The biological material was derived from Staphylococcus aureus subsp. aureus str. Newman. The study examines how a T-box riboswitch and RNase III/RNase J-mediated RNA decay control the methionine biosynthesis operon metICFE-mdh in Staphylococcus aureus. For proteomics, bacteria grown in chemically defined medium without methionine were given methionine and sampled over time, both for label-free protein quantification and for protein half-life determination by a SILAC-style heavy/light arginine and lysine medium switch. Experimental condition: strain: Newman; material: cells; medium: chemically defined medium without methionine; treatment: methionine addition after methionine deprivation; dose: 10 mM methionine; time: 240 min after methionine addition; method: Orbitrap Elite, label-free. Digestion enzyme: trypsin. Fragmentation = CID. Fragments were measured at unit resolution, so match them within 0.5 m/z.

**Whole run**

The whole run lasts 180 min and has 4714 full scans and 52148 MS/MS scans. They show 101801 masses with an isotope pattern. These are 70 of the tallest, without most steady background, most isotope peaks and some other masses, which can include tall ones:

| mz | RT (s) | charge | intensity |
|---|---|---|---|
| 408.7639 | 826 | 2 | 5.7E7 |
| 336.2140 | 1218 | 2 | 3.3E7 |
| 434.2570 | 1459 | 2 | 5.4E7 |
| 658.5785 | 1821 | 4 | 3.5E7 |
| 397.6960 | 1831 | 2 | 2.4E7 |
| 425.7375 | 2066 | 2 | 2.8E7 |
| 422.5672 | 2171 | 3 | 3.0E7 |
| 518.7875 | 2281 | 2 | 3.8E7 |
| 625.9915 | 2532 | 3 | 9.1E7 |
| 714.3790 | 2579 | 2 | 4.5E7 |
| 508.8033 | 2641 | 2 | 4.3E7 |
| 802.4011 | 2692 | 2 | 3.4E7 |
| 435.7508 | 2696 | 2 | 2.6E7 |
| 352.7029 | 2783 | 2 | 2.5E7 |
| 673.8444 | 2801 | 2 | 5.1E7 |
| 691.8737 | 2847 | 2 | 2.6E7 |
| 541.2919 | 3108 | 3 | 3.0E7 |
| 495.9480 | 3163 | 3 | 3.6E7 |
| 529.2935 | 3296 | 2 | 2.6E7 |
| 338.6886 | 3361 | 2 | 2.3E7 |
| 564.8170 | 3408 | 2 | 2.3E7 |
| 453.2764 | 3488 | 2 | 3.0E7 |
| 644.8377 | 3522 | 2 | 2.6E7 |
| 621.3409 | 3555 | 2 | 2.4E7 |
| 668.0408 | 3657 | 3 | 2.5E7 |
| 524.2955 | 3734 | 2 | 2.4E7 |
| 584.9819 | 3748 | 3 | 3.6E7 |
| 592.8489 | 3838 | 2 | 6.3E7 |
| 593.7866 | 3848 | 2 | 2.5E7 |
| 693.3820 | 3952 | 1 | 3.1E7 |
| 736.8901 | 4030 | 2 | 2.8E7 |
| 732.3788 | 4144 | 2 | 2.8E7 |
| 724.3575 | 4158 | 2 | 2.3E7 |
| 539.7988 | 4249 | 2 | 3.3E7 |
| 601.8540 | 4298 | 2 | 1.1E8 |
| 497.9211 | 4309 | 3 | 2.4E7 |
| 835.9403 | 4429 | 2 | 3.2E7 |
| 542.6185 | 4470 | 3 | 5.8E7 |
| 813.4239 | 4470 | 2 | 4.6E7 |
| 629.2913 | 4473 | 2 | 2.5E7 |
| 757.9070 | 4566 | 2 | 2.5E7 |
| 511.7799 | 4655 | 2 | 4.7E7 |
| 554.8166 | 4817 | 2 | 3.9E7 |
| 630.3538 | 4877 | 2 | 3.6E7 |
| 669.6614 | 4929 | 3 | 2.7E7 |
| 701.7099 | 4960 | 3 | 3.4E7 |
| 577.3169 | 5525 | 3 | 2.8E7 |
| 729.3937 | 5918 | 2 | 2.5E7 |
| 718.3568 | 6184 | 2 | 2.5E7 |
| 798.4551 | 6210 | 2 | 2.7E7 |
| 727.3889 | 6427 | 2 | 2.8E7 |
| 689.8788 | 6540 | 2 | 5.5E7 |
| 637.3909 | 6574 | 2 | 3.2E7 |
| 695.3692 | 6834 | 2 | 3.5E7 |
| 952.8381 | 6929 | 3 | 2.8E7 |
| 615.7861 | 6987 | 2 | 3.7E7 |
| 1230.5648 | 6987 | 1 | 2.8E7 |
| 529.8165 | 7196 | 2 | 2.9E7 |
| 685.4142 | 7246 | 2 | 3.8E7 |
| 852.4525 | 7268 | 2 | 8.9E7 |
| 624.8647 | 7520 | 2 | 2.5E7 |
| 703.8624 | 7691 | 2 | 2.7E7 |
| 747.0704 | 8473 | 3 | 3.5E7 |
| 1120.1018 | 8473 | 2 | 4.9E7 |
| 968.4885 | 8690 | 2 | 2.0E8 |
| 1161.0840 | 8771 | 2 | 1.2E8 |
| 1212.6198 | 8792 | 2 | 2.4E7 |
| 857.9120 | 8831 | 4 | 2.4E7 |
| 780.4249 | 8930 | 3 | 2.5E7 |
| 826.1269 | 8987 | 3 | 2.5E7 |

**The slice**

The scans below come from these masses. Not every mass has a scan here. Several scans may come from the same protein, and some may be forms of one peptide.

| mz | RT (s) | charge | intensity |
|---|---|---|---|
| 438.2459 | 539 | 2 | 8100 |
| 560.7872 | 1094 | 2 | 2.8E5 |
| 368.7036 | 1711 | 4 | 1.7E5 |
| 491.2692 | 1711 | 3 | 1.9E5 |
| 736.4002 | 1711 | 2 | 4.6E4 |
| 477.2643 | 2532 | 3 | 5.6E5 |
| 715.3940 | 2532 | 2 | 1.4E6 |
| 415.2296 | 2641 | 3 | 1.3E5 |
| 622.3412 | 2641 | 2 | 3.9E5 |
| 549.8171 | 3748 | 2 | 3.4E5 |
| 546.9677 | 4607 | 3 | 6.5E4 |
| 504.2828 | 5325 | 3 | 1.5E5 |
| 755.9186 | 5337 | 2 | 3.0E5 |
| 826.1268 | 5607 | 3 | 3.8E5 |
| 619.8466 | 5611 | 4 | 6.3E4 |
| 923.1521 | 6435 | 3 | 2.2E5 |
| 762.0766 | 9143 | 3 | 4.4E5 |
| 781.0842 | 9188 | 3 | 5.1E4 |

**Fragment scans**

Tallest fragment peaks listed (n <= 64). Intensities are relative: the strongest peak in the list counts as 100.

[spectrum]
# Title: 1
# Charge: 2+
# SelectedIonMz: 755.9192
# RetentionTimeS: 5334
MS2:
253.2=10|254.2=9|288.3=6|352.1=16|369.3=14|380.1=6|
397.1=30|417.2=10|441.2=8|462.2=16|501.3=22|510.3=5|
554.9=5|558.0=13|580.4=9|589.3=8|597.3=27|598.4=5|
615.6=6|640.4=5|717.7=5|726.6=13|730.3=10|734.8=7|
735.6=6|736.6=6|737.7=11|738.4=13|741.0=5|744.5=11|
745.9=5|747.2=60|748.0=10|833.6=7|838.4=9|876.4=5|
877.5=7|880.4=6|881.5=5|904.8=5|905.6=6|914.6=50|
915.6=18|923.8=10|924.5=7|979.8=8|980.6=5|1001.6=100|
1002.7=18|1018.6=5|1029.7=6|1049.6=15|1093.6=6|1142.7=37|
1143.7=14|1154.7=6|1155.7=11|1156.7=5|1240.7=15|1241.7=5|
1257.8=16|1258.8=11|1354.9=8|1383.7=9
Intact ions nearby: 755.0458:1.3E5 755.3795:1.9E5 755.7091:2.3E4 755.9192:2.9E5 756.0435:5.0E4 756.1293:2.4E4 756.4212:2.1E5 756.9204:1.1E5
Fragment annotation: p-H2O++ at 747.2 | y10+ at 914.6 | y12+ at 1142.7 | b5+ at 597.3 | y10+ M+1 at 915.6 | b3-NH3+ at 352.1 | y13+ at 1257.8 | y13-NH3+ at 1240.7 | y12+ M+1 at 1143.7 | b3+ at 369.3 | y13+ M+1 at 1258.8 | y8+ at 730.3 | b5-NH3+ at 580.4 | b2+ at 254.2 | b8+ at 838.4 | y14+ at 1354.9 | b11+ at 1093.6 | y11+ at 1029.7 | b10+ at 980.6 | a6+ at 640.4 | b5+ M+1 at 598.4 | y13-NH3+ M+1 at 1241.7
Candidate peptides:
#1 RPDLDAIGAAIGVSR	very high, 99%

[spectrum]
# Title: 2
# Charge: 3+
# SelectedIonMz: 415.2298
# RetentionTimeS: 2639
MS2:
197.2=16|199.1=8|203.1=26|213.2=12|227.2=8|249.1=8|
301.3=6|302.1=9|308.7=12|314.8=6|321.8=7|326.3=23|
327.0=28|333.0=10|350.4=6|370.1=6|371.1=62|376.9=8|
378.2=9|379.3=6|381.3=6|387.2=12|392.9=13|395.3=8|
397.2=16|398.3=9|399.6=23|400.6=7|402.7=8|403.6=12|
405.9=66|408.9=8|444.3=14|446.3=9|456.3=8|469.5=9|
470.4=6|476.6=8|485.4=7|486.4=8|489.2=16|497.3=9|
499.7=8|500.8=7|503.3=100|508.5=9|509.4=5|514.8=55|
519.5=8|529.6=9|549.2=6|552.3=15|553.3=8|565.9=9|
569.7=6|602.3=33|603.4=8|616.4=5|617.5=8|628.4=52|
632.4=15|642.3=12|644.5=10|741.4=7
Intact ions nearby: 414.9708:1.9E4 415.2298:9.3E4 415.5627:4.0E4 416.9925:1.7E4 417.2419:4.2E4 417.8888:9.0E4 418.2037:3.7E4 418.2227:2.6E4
Fragment annotation: y5+ at 503.3 | b6++ at 371.1 | b5+ at 628.4 | b7++ at 399.6 | y6++ at 308.7 | y3+ at 333.0 | y4+ at 446.3 | b8++ at 456.3 | b9++ at 499.7 | b6+ at 741.4 | b5++ at 314.8 | y6+ at 616.4
Candidate peptides:
#1 REDNLIGISAR	very high, 99%

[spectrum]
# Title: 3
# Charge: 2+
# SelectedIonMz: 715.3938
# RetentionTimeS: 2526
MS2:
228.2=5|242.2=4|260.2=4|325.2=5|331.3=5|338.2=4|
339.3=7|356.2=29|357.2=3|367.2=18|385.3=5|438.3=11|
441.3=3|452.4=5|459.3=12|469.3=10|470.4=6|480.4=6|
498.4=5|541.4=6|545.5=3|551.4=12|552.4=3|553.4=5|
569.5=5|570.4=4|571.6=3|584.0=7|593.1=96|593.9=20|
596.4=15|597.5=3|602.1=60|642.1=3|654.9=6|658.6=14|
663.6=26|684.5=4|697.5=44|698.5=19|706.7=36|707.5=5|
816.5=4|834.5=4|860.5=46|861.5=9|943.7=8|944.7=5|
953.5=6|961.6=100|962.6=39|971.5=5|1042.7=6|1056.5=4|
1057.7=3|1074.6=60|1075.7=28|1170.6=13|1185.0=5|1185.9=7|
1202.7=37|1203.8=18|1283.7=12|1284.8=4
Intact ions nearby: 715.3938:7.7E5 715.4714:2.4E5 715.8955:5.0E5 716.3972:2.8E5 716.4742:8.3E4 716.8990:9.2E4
Fragment annotation: y8+ at 961.6 | y10++ at 602.1 | y9+ at 1074.6 | y7+ at 860.5 | y6+ at 697.5 | y8+ M+1 at 962.6 | y10+ at 1202.7 | p-H2O++ at 706.7 | b3+ at 356.2 | y9+ M+1 at 1075.7 | y6+ M+1 at 698.5 | y10+ M+1 at 1203.8 | y5+ at 596.4 | y11++ at 658.6 | b10+ at 1170.6 | b11+ at 1283.7 | y4+ at 459.3 | b4+ at 469.3 | y7+ M+1 at 861.5 | b3-NH3+ at 339.3 | b8-H2O+ at 953.5 | b9+ at 1042.7 | b8+ at 971.5 | b5-NH3+ at 553.4 | b4-NH3+ at 452.4 | b2+ at 228.2 | b11+ M+1 at 1284.8 | b3-H2O+ at 338.2 | b7-H2O+ at 816.5 | y2+ at 260.2 | b5+ at 570.4 | y2-H2O+ at 242.2 | b7+ at 834.5 | y9-H2O+ at 1056.5 | b3+ M+1 at 357.2 | y5+ M+1 at 597.5
Candidate peptides:
#1 NIQITYTHAQLK	very high, 99%

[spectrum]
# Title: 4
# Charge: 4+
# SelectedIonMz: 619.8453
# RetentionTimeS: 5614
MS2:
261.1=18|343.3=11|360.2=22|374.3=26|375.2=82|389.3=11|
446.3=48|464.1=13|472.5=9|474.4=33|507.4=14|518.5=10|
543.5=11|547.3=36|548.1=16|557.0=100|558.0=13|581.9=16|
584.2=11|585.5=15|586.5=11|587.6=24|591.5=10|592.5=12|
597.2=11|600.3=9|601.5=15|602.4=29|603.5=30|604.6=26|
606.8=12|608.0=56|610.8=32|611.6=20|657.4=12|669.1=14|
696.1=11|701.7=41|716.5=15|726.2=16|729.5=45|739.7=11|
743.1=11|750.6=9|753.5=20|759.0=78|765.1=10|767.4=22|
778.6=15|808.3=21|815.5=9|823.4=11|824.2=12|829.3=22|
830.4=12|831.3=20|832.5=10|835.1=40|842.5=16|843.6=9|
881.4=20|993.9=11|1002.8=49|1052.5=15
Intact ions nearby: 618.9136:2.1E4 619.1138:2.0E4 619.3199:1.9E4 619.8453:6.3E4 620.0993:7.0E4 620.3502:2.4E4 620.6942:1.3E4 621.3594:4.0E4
Fragment annotation: y20+++ at 759.0 | b18++ at 1002.8 | b19+++ at 701.7 | y3+ at 374.3 | b8+ at 829.3 | b16++ at 881.4 | y7+ at 831.3 | y2+ at 261.1 | y6+ at 716.5 | b8+ M+1 at 830.4 | b15++ at 823.4 | y7+ M+1 at 832.5
Candidate peptides:
#1 TTVVIVDTHKPELVLDENVLNK	high, 95%

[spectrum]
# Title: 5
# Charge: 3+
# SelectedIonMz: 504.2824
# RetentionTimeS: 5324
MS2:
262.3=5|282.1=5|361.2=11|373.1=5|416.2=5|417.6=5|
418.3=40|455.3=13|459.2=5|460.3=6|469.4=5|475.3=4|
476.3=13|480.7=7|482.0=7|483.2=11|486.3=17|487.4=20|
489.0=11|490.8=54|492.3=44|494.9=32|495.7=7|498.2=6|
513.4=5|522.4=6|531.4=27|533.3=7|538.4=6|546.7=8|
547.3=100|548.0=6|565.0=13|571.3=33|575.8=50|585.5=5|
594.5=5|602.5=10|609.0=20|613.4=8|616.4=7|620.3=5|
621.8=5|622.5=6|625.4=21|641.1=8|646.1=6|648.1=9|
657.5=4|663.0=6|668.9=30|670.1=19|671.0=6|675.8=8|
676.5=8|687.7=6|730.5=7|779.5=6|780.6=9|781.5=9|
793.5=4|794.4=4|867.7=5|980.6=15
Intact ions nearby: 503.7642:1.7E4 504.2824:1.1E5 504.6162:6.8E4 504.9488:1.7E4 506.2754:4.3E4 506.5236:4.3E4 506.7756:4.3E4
Fragment annotation: b11++ at 547.3 | b10++ at 490.8 | b12++ at 575.8 | y4+ at 418.3 | b14++ or y14-H2O++ at 668.9 | y5+ at 531.4 | b13++ at 625.4 | b10+ at 980.6 | b9++ at 455.3 | y3+ at 361.2 | y6+ at 602.5 | y8+ at 730.5 | y5-H2O+ at 513.4 | y2+ at 262.3
Candidate peptides:
#1 RPDLDAIGAAIGVSR	very high, 99%

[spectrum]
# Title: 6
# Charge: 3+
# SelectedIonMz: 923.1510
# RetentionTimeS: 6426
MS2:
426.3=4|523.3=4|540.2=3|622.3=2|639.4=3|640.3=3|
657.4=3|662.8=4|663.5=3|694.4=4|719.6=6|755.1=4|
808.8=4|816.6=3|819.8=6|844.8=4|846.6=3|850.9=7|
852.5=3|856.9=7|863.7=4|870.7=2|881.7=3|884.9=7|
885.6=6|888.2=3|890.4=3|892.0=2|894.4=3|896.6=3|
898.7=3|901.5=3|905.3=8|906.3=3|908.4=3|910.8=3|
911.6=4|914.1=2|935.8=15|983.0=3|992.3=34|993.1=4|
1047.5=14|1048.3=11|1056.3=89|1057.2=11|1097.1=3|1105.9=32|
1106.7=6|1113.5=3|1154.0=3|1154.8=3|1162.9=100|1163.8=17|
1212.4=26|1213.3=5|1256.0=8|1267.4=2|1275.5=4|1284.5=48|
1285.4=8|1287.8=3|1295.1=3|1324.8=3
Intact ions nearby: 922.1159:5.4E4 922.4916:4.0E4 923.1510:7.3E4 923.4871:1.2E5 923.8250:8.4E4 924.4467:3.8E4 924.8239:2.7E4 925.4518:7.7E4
Fragment annotation: y23++ at 1162.9 | y21++ at 1056.3 | y26++ at 1284.5 | y20++ at 992.3 | y22++ at 1105.9 | y24++ at 1212.4 | y19++ at 935.8 | y21-H2O++ or y21-NH3++ at 1047.5 | y18++ at 884.9 | y15++ at 719.6 | y14++ at 662.8 | y16++ at 755.1 | b7+ at 657.4 | y14+ at 1324.8 | y8+ at 846.6
Candidate peptides:
#1 SLGSVNVQLTMEALGGGGHLTNAATQLK	very high, 99%

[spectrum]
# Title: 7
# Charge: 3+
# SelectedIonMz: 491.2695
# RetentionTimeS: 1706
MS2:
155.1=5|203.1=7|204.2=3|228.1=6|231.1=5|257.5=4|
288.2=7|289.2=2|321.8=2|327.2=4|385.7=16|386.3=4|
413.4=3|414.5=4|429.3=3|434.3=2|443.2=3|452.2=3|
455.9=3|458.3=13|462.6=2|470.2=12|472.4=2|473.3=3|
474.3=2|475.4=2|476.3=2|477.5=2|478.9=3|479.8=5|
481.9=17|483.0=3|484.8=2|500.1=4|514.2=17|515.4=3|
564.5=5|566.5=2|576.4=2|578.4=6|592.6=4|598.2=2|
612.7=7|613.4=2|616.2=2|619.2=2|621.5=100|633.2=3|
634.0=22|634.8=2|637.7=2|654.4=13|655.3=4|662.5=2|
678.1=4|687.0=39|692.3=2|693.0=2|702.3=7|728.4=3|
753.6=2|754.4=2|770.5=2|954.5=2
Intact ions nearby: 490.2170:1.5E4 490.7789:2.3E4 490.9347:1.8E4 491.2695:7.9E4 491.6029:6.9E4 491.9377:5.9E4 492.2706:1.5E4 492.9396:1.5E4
Fragment annotation: y10++ at 621.5 | y11++ at 687.0 | y4+ at 514.2 | y6++ at 385.7 | y11+++ at 458.3 | y2+ at 288.2 | a2+ at 203.1 | b6+ at 702.3 | y9++ at 564.5 | b8++ at 479.8 | b2+ at 231.1 | b3-H2O+ at 327.2 | y8++ at 500.1 | y7++ at 443.2 | y4+ M+1 at 515.4
Candidate peptides:
#1 VMNEIDKKPELR	very high, 99%

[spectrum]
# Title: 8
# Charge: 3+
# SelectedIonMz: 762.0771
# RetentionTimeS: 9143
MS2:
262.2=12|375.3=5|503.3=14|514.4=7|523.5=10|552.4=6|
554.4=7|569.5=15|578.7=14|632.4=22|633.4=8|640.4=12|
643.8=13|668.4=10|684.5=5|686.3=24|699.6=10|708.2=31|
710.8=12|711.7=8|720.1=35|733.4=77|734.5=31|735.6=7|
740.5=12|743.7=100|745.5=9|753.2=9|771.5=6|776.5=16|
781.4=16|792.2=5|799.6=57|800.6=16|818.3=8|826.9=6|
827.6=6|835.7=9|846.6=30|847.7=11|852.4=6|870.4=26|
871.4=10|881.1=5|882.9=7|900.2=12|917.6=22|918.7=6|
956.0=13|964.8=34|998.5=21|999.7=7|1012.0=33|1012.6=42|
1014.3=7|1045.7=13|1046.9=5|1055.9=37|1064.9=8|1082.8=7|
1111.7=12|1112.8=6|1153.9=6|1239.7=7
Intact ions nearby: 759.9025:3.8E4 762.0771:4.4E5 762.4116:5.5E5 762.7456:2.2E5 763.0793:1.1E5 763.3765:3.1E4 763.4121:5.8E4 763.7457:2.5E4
Fragment annotation: y13++ at 743.7 | y6+ at 733.4 | b8+ at 799.6 | b20++ at 1055.9 | b14++ at 720.1 | y17++ at 964.8 | b19++ at 1012.0 | y12++ at 708.2 | y6+ M+1 at 734.5 | y7+ at 846.6 | b9+ at 870.4 | b7+ at 686.3 | y8+ at 917.6 | y5+ at 632.4 | b10+ at 998.5 | b15++ at 776.5 | b8-H2O+ at 781.4 | b8+ M+1 at 800.6 | y4+ at 503.3 | y9+ at 1045.7 | y11++ at 643.8 | y2+ at 262.2 | b11+ at 1111.7 | y16++ at 900.2 | y7+ M+1 at 847.7 | b7-H2O+ at 668.4 | b9+ M+1 at 871.4 | y9++ at 523.5 | y15++ at 835.7 | y19++ at 1064.9 | y5+ M+1 at 633.4 | y18++ at 1014.3 | b10+ M+1 at 999.7 | b12+ at 1239.7 | y8+ M+1 at 918.7 | b9-H2O+ at 852.4 | a8+ at 771.5 | b11+ M+1 at 1112.8 | y3+ at 375.3 | y9+ M+1 at 1046.9 | b13++ at 684.5
Candidate peptides:
#1 GVTVEEAIAQLQQAITEQLSR	very high, 99%

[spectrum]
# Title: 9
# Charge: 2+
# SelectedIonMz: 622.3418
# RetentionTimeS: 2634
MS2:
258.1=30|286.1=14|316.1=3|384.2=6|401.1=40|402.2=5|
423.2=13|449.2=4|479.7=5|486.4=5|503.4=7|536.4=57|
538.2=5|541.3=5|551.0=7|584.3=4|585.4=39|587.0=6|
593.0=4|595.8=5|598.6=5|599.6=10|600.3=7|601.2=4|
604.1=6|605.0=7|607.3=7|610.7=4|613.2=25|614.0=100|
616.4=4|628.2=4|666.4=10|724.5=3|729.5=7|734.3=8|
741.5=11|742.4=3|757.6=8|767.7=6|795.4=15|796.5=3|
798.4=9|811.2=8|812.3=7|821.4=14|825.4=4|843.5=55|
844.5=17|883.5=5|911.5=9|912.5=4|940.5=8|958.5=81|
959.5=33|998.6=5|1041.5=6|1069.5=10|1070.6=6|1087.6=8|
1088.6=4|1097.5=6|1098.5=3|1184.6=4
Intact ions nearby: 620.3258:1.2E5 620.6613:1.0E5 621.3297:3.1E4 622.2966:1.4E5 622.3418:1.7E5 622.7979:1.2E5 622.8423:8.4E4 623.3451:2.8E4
Same neutral mass as scan 2, in a different charge state and at about the same time. Shared peaks include that scan's b5+, b6+, y5+ and y6+.
Fragment annotation: y9+ at 958.5 | y8+ at 843.5 | b3+ at 401.1 | y9+ M+1 at 959.5 | a2+ at 258.1 | p-H2O++ at 613.2 | y8+ M+1 at 844.5 | b2+ at 286.1 | b6+ at 741.5 | b10+ at 1069.5 | b8+ at 911.5 | b7+ at 798.4 | y10+ at 1087.6 | y9-H2O+ at 940.5 | a5+ at 600.3 | y7+ at 729.5 | y5+ at 503.4 | b3-NH3+ at 384.2 | a10+ at 1041.5 | a8+ at 883.5 | b3+ M+1 at 402.2 | b9+ at 998.6 | b8+ M+1 at 912.5 | y6+ at 616.4 | b5+ at 628.2 | y10+ M+1 at 1088.6 | b6+ M+1 at 742.4 | y3-NH3+ at 316.1
Candidate peptides:
#1 REDNLIGISAR	very high, 99%

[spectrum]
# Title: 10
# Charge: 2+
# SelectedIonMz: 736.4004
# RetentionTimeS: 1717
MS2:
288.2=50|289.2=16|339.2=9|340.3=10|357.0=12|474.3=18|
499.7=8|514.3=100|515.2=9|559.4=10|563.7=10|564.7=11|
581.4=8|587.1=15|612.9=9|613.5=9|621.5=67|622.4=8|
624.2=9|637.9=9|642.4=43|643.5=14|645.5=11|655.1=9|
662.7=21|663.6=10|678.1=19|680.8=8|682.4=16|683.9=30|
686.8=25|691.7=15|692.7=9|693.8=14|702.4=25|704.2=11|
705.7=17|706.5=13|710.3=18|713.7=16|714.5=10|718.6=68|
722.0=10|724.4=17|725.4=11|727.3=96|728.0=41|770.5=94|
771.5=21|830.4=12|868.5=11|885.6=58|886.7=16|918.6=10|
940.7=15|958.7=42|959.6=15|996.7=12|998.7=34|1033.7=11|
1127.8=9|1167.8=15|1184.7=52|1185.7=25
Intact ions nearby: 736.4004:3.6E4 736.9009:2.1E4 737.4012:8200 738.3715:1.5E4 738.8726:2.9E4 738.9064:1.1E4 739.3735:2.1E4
The same neutral mass as scan 7, at another charge and at about the same time. Recurring here: that scan's b6+, y2+, y4+ and y10++.
Fragment annotation: y4+ at 514.3 | p-H2O++ at 727.3 | y6+ at 770.5 | y10++ at 621.5 | y7+ at 885.6 | b10+ at 1184.7 | y2+ at 288.2 | y5+ at 642.4 | b8+ at 958.7 | y8+ at 998.7 | b6+ at 702.4 | b10+ M+1 at 1185.7 | y6+ M+1 at 771.5 | b4+ at 474.3 | y7+ M+1 at 886.7 | b8+ M+1 at 959.6 | y5+ M+1 at 643.5 | b7+ at 830.4 | y7-NH3+ at 868.5 | a5+ at 559.4 | y4+ M+1 at 515.2 | y9+ at 1127.8
Candidate peptides:
#1 VMNEIDKKPELR	very high, 99%

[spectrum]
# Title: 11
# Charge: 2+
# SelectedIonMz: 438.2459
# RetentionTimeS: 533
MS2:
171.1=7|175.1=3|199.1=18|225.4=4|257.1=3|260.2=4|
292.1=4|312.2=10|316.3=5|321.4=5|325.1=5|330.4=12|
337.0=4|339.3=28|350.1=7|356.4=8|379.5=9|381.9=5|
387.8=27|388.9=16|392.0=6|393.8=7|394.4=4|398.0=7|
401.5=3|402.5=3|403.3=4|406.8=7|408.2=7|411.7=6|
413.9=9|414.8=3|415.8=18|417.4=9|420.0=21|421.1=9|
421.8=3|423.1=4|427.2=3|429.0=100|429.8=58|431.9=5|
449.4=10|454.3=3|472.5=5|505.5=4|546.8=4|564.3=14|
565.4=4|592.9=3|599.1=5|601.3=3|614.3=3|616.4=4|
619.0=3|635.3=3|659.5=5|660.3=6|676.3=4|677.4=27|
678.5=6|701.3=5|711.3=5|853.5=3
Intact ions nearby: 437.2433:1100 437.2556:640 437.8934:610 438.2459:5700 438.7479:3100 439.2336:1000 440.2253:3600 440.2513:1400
Fragment annotation: p-H2O++ at 429.0 | y5++ at 339.3 | y5+ at 677.4 | b2+ at 199.1 | y4+ or b5+ at 564.3 | y5-H2O++ at 330.4 | y3+ at 449.4 | y2+ or b3+ at 312.2 | a2+ at 171.1 | y5-NH3+ at 660.3 | y5+ M+1 at 678.5 | b6+ at 701.3 | y1+ at 175.1 | b4+ at 427.2
Candidate peptides:
#1 VVIDHHR	very high, 98%

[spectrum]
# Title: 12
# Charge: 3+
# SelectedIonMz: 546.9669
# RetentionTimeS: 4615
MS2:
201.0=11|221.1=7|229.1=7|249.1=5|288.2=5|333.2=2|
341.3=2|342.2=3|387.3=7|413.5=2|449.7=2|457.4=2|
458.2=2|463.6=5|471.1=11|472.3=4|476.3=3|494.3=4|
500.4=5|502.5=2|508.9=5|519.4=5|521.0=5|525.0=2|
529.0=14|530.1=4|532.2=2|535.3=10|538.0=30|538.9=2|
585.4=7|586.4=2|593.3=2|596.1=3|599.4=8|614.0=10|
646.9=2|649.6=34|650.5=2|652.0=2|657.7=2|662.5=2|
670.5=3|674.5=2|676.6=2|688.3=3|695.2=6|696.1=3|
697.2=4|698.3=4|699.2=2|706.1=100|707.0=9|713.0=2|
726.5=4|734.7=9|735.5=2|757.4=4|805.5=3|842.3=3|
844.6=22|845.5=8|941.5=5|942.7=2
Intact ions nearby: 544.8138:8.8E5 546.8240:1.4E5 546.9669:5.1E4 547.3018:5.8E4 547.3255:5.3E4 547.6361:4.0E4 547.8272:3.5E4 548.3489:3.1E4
Fragment annotation: y13++ at 706.1 | y12++ at 649.6 | y13+++ or b9++ at 471.1 | a2+ at 201.0 | y11++ at 614.0 | b6+ at 599.4 | b2+ at 229.1 | y5+ at 585.4 | b9+ at 941.5 | y9++ at 521.0 | b8+ at 842.3 | b3+ at 342.2 | y5+ M+1 at 586.4 | y3+ at 341.3 | b9+ M+1 at 942.7
Candidate peptides:
#1 DILAEGDKVIIMGHK	very high, 99%

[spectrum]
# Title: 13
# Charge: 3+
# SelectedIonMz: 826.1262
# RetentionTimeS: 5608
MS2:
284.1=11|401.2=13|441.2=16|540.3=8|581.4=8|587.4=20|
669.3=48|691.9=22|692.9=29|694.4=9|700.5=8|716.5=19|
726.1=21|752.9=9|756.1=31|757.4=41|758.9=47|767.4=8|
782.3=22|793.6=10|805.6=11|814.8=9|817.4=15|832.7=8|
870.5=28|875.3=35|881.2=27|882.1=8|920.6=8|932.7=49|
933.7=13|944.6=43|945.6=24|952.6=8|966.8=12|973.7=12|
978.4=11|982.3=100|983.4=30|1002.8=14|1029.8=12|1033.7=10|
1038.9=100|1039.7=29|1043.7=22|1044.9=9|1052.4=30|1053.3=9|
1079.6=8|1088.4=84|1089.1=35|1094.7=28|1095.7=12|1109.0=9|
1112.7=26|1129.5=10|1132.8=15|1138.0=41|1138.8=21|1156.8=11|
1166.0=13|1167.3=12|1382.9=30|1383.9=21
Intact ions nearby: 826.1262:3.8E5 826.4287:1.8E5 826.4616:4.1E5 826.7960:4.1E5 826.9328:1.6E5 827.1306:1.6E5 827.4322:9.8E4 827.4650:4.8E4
The same neutral mass as scan 4, at another charge and at about the same time. The peaks in common include scan 4's b16++, b18++, y6+ and y20+++.
Fragment annotation: y18++ at 1038.9 | y17++ at 982.3 | y19++ at 1088.4 | y16++ at 932.7 | y20+++ at 758.9 | y8+ at 944.6 | y20++ at 1138.0 | y15++ at 875.3 | y13++ at 756.1 | y12+ at 1382.9 | b19++ at 1052.4 | b10+ at 1094.7 | b16++ at 881.2 | y12++ at 691.9 | y9+ at 1043.7 | y12+ M+1 at 1383.9 | y19+++ at 726.1 | y5+ at 587.4 | y6+ at 716.5 | b12+++ at 441.2 | b18++ at 1002.8 | b4+ at 401.2 | b21++ at 1166.0 | b10+ M+1 at 1095.7 | b9+ at 966.8 | y18-H2O++ at 1029.8 | y10+ at 1156.8 | b20++ at 1109.0 | y9+ M+1 at 1044.9 | b15-H2O++ at 814.8 | b14++ at 767.4 | a7+ at 700.5
Candidate peptides:
#1 TTVVIVDTHKPELVLDENVLNK	very high, 99%

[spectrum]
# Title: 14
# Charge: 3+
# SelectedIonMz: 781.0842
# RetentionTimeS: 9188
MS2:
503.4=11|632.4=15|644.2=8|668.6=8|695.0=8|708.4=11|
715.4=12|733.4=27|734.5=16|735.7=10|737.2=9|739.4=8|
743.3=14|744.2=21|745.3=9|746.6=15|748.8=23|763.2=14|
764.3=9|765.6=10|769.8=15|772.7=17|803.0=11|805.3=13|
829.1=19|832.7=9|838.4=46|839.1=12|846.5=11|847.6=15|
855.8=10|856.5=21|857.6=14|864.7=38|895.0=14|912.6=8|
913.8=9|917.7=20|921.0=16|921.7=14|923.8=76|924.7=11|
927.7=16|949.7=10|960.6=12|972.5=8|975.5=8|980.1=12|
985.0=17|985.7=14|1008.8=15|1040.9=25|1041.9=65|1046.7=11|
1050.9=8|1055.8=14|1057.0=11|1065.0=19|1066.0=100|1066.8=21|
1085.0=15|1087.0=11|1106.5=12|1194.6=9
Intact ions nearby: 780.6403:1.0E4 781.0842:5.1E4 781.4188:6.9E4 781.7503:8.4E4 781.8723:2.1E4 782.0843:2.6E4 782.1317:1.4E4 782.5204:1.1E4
Against scan 8, this peptide measures about 57.02 Da heavier. Shared peaks include scan 8's y4+, y5+, y6+, y8+ and y11++. Moved by the same mass: scan 8's b8+ to 856.5.
Fragment annotation: b8-H2O+ at 838.4 | y6+ at 733.4 | b8+ at 856.5 | y8+ at 917.7 | y6+ M+1 at 734.5 | y5+ at 632.4 | b8+ M+1 at 857.6 | y7+ or b16-H2O++ at 846.5 | y4+ at 503.4 | b16++ at 855.8 | y11++ at 644.2
Candidate peptides:
#1 (cam)-GVTVEEAIAQLQQAITEQLSR	low, 60%

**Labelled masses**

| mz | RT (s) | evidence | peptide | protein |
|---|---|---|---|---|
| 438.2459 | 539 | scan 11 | VVIDHHR | Cyclic-di-AMP phosphodiesterase (A0A0H3K601) |
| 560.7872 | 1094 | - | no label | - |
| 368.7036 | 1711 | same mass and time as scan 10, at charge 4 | VMNEIDKKPELR | Cyclic-di-AMP phosphodiesterase (A0A0H3K601) |
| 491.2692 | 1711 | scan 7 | VMNEIDKKPELR | Cyclic-di-AMP phosphodiesterase (A0A0H3K601) |
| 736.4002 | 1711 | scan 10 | VMNEIDKKPELR | Cyclic-di-AMP phosphodiesterase (A0A0H3K601) |
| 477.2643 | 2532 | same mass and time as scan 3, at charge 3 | NIQITYTHAQLK | DUF1806 family protein (A0A0H3K6H0) |
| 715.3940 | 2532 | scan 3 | NIQITYTHAQLK | DUF1806 family protein (A0A0H3K6H0) |
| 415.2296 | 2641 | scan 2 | REDNLIGISAR | Cyclic-di-AMP phosphodiesterase (A0A0H3K601) |
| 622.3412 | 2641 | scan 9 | REDNLIGISAR | Cyclic-di-AMP phosphodiesterase (A0A0H3K601) |
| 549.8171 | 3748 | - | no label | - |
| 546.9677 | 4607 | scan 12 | DILAEGDKVIIMGHK | Cyclic-di-AMP phosphodiesterase (A0A0H3K601) |
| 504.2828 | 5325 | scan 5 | RPDLDAIGAAIGVSR | Cyclic-di-AMP phosphodiesterase (A0A0H3K601) |
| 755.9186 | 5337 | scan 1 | RPDLDAIGAAIGVSR | Cyclic-di-AMP phosphodiesterase (A0A0H3K601) |
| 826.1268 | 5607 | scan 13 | TTVVIVDTHKPELVLDENVLNK | Cyclic-di-AMP phosphodiesterase (A0A0H3K601) |
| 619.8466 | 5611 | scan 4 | TTVVIVDTHKPELVLDENVLNK | Cyclic-di-AMP phosphodiesterase (A0A0H3K601) |
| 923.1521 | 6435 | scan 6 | SLGSVNVQLTMEALGGGGHLTNAATQLK | Cyclic-di-AMP phosphodiesterase (A0A0H3K601) |
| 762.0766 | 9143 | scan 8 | GVTVEEAIAQLQQAITEQLSR | Cyclic-di-AMP phosphodiesterase (A0A0H3K601) |
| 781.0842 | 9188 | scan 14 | (cam)-GVTVEEAIAQLQQAITEQLSR (uncertain) | Cyclic-di-AMP phosphodiesterase (A0A0H3K601), if the peptide is right |

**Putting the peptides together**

- Scans 1, 2, 4, 5, 6, 7, 8, 9, 10, 11, 12 and 13: 8 peptides of Cyclic-di-AMP phosphodiesterase (NWMN_0013, A0A0H3K601). These scans cover residues 330-359, 384-395, 412-433, 438-444 and 592-651 of its 655 residues. Scan 14 may belong here too.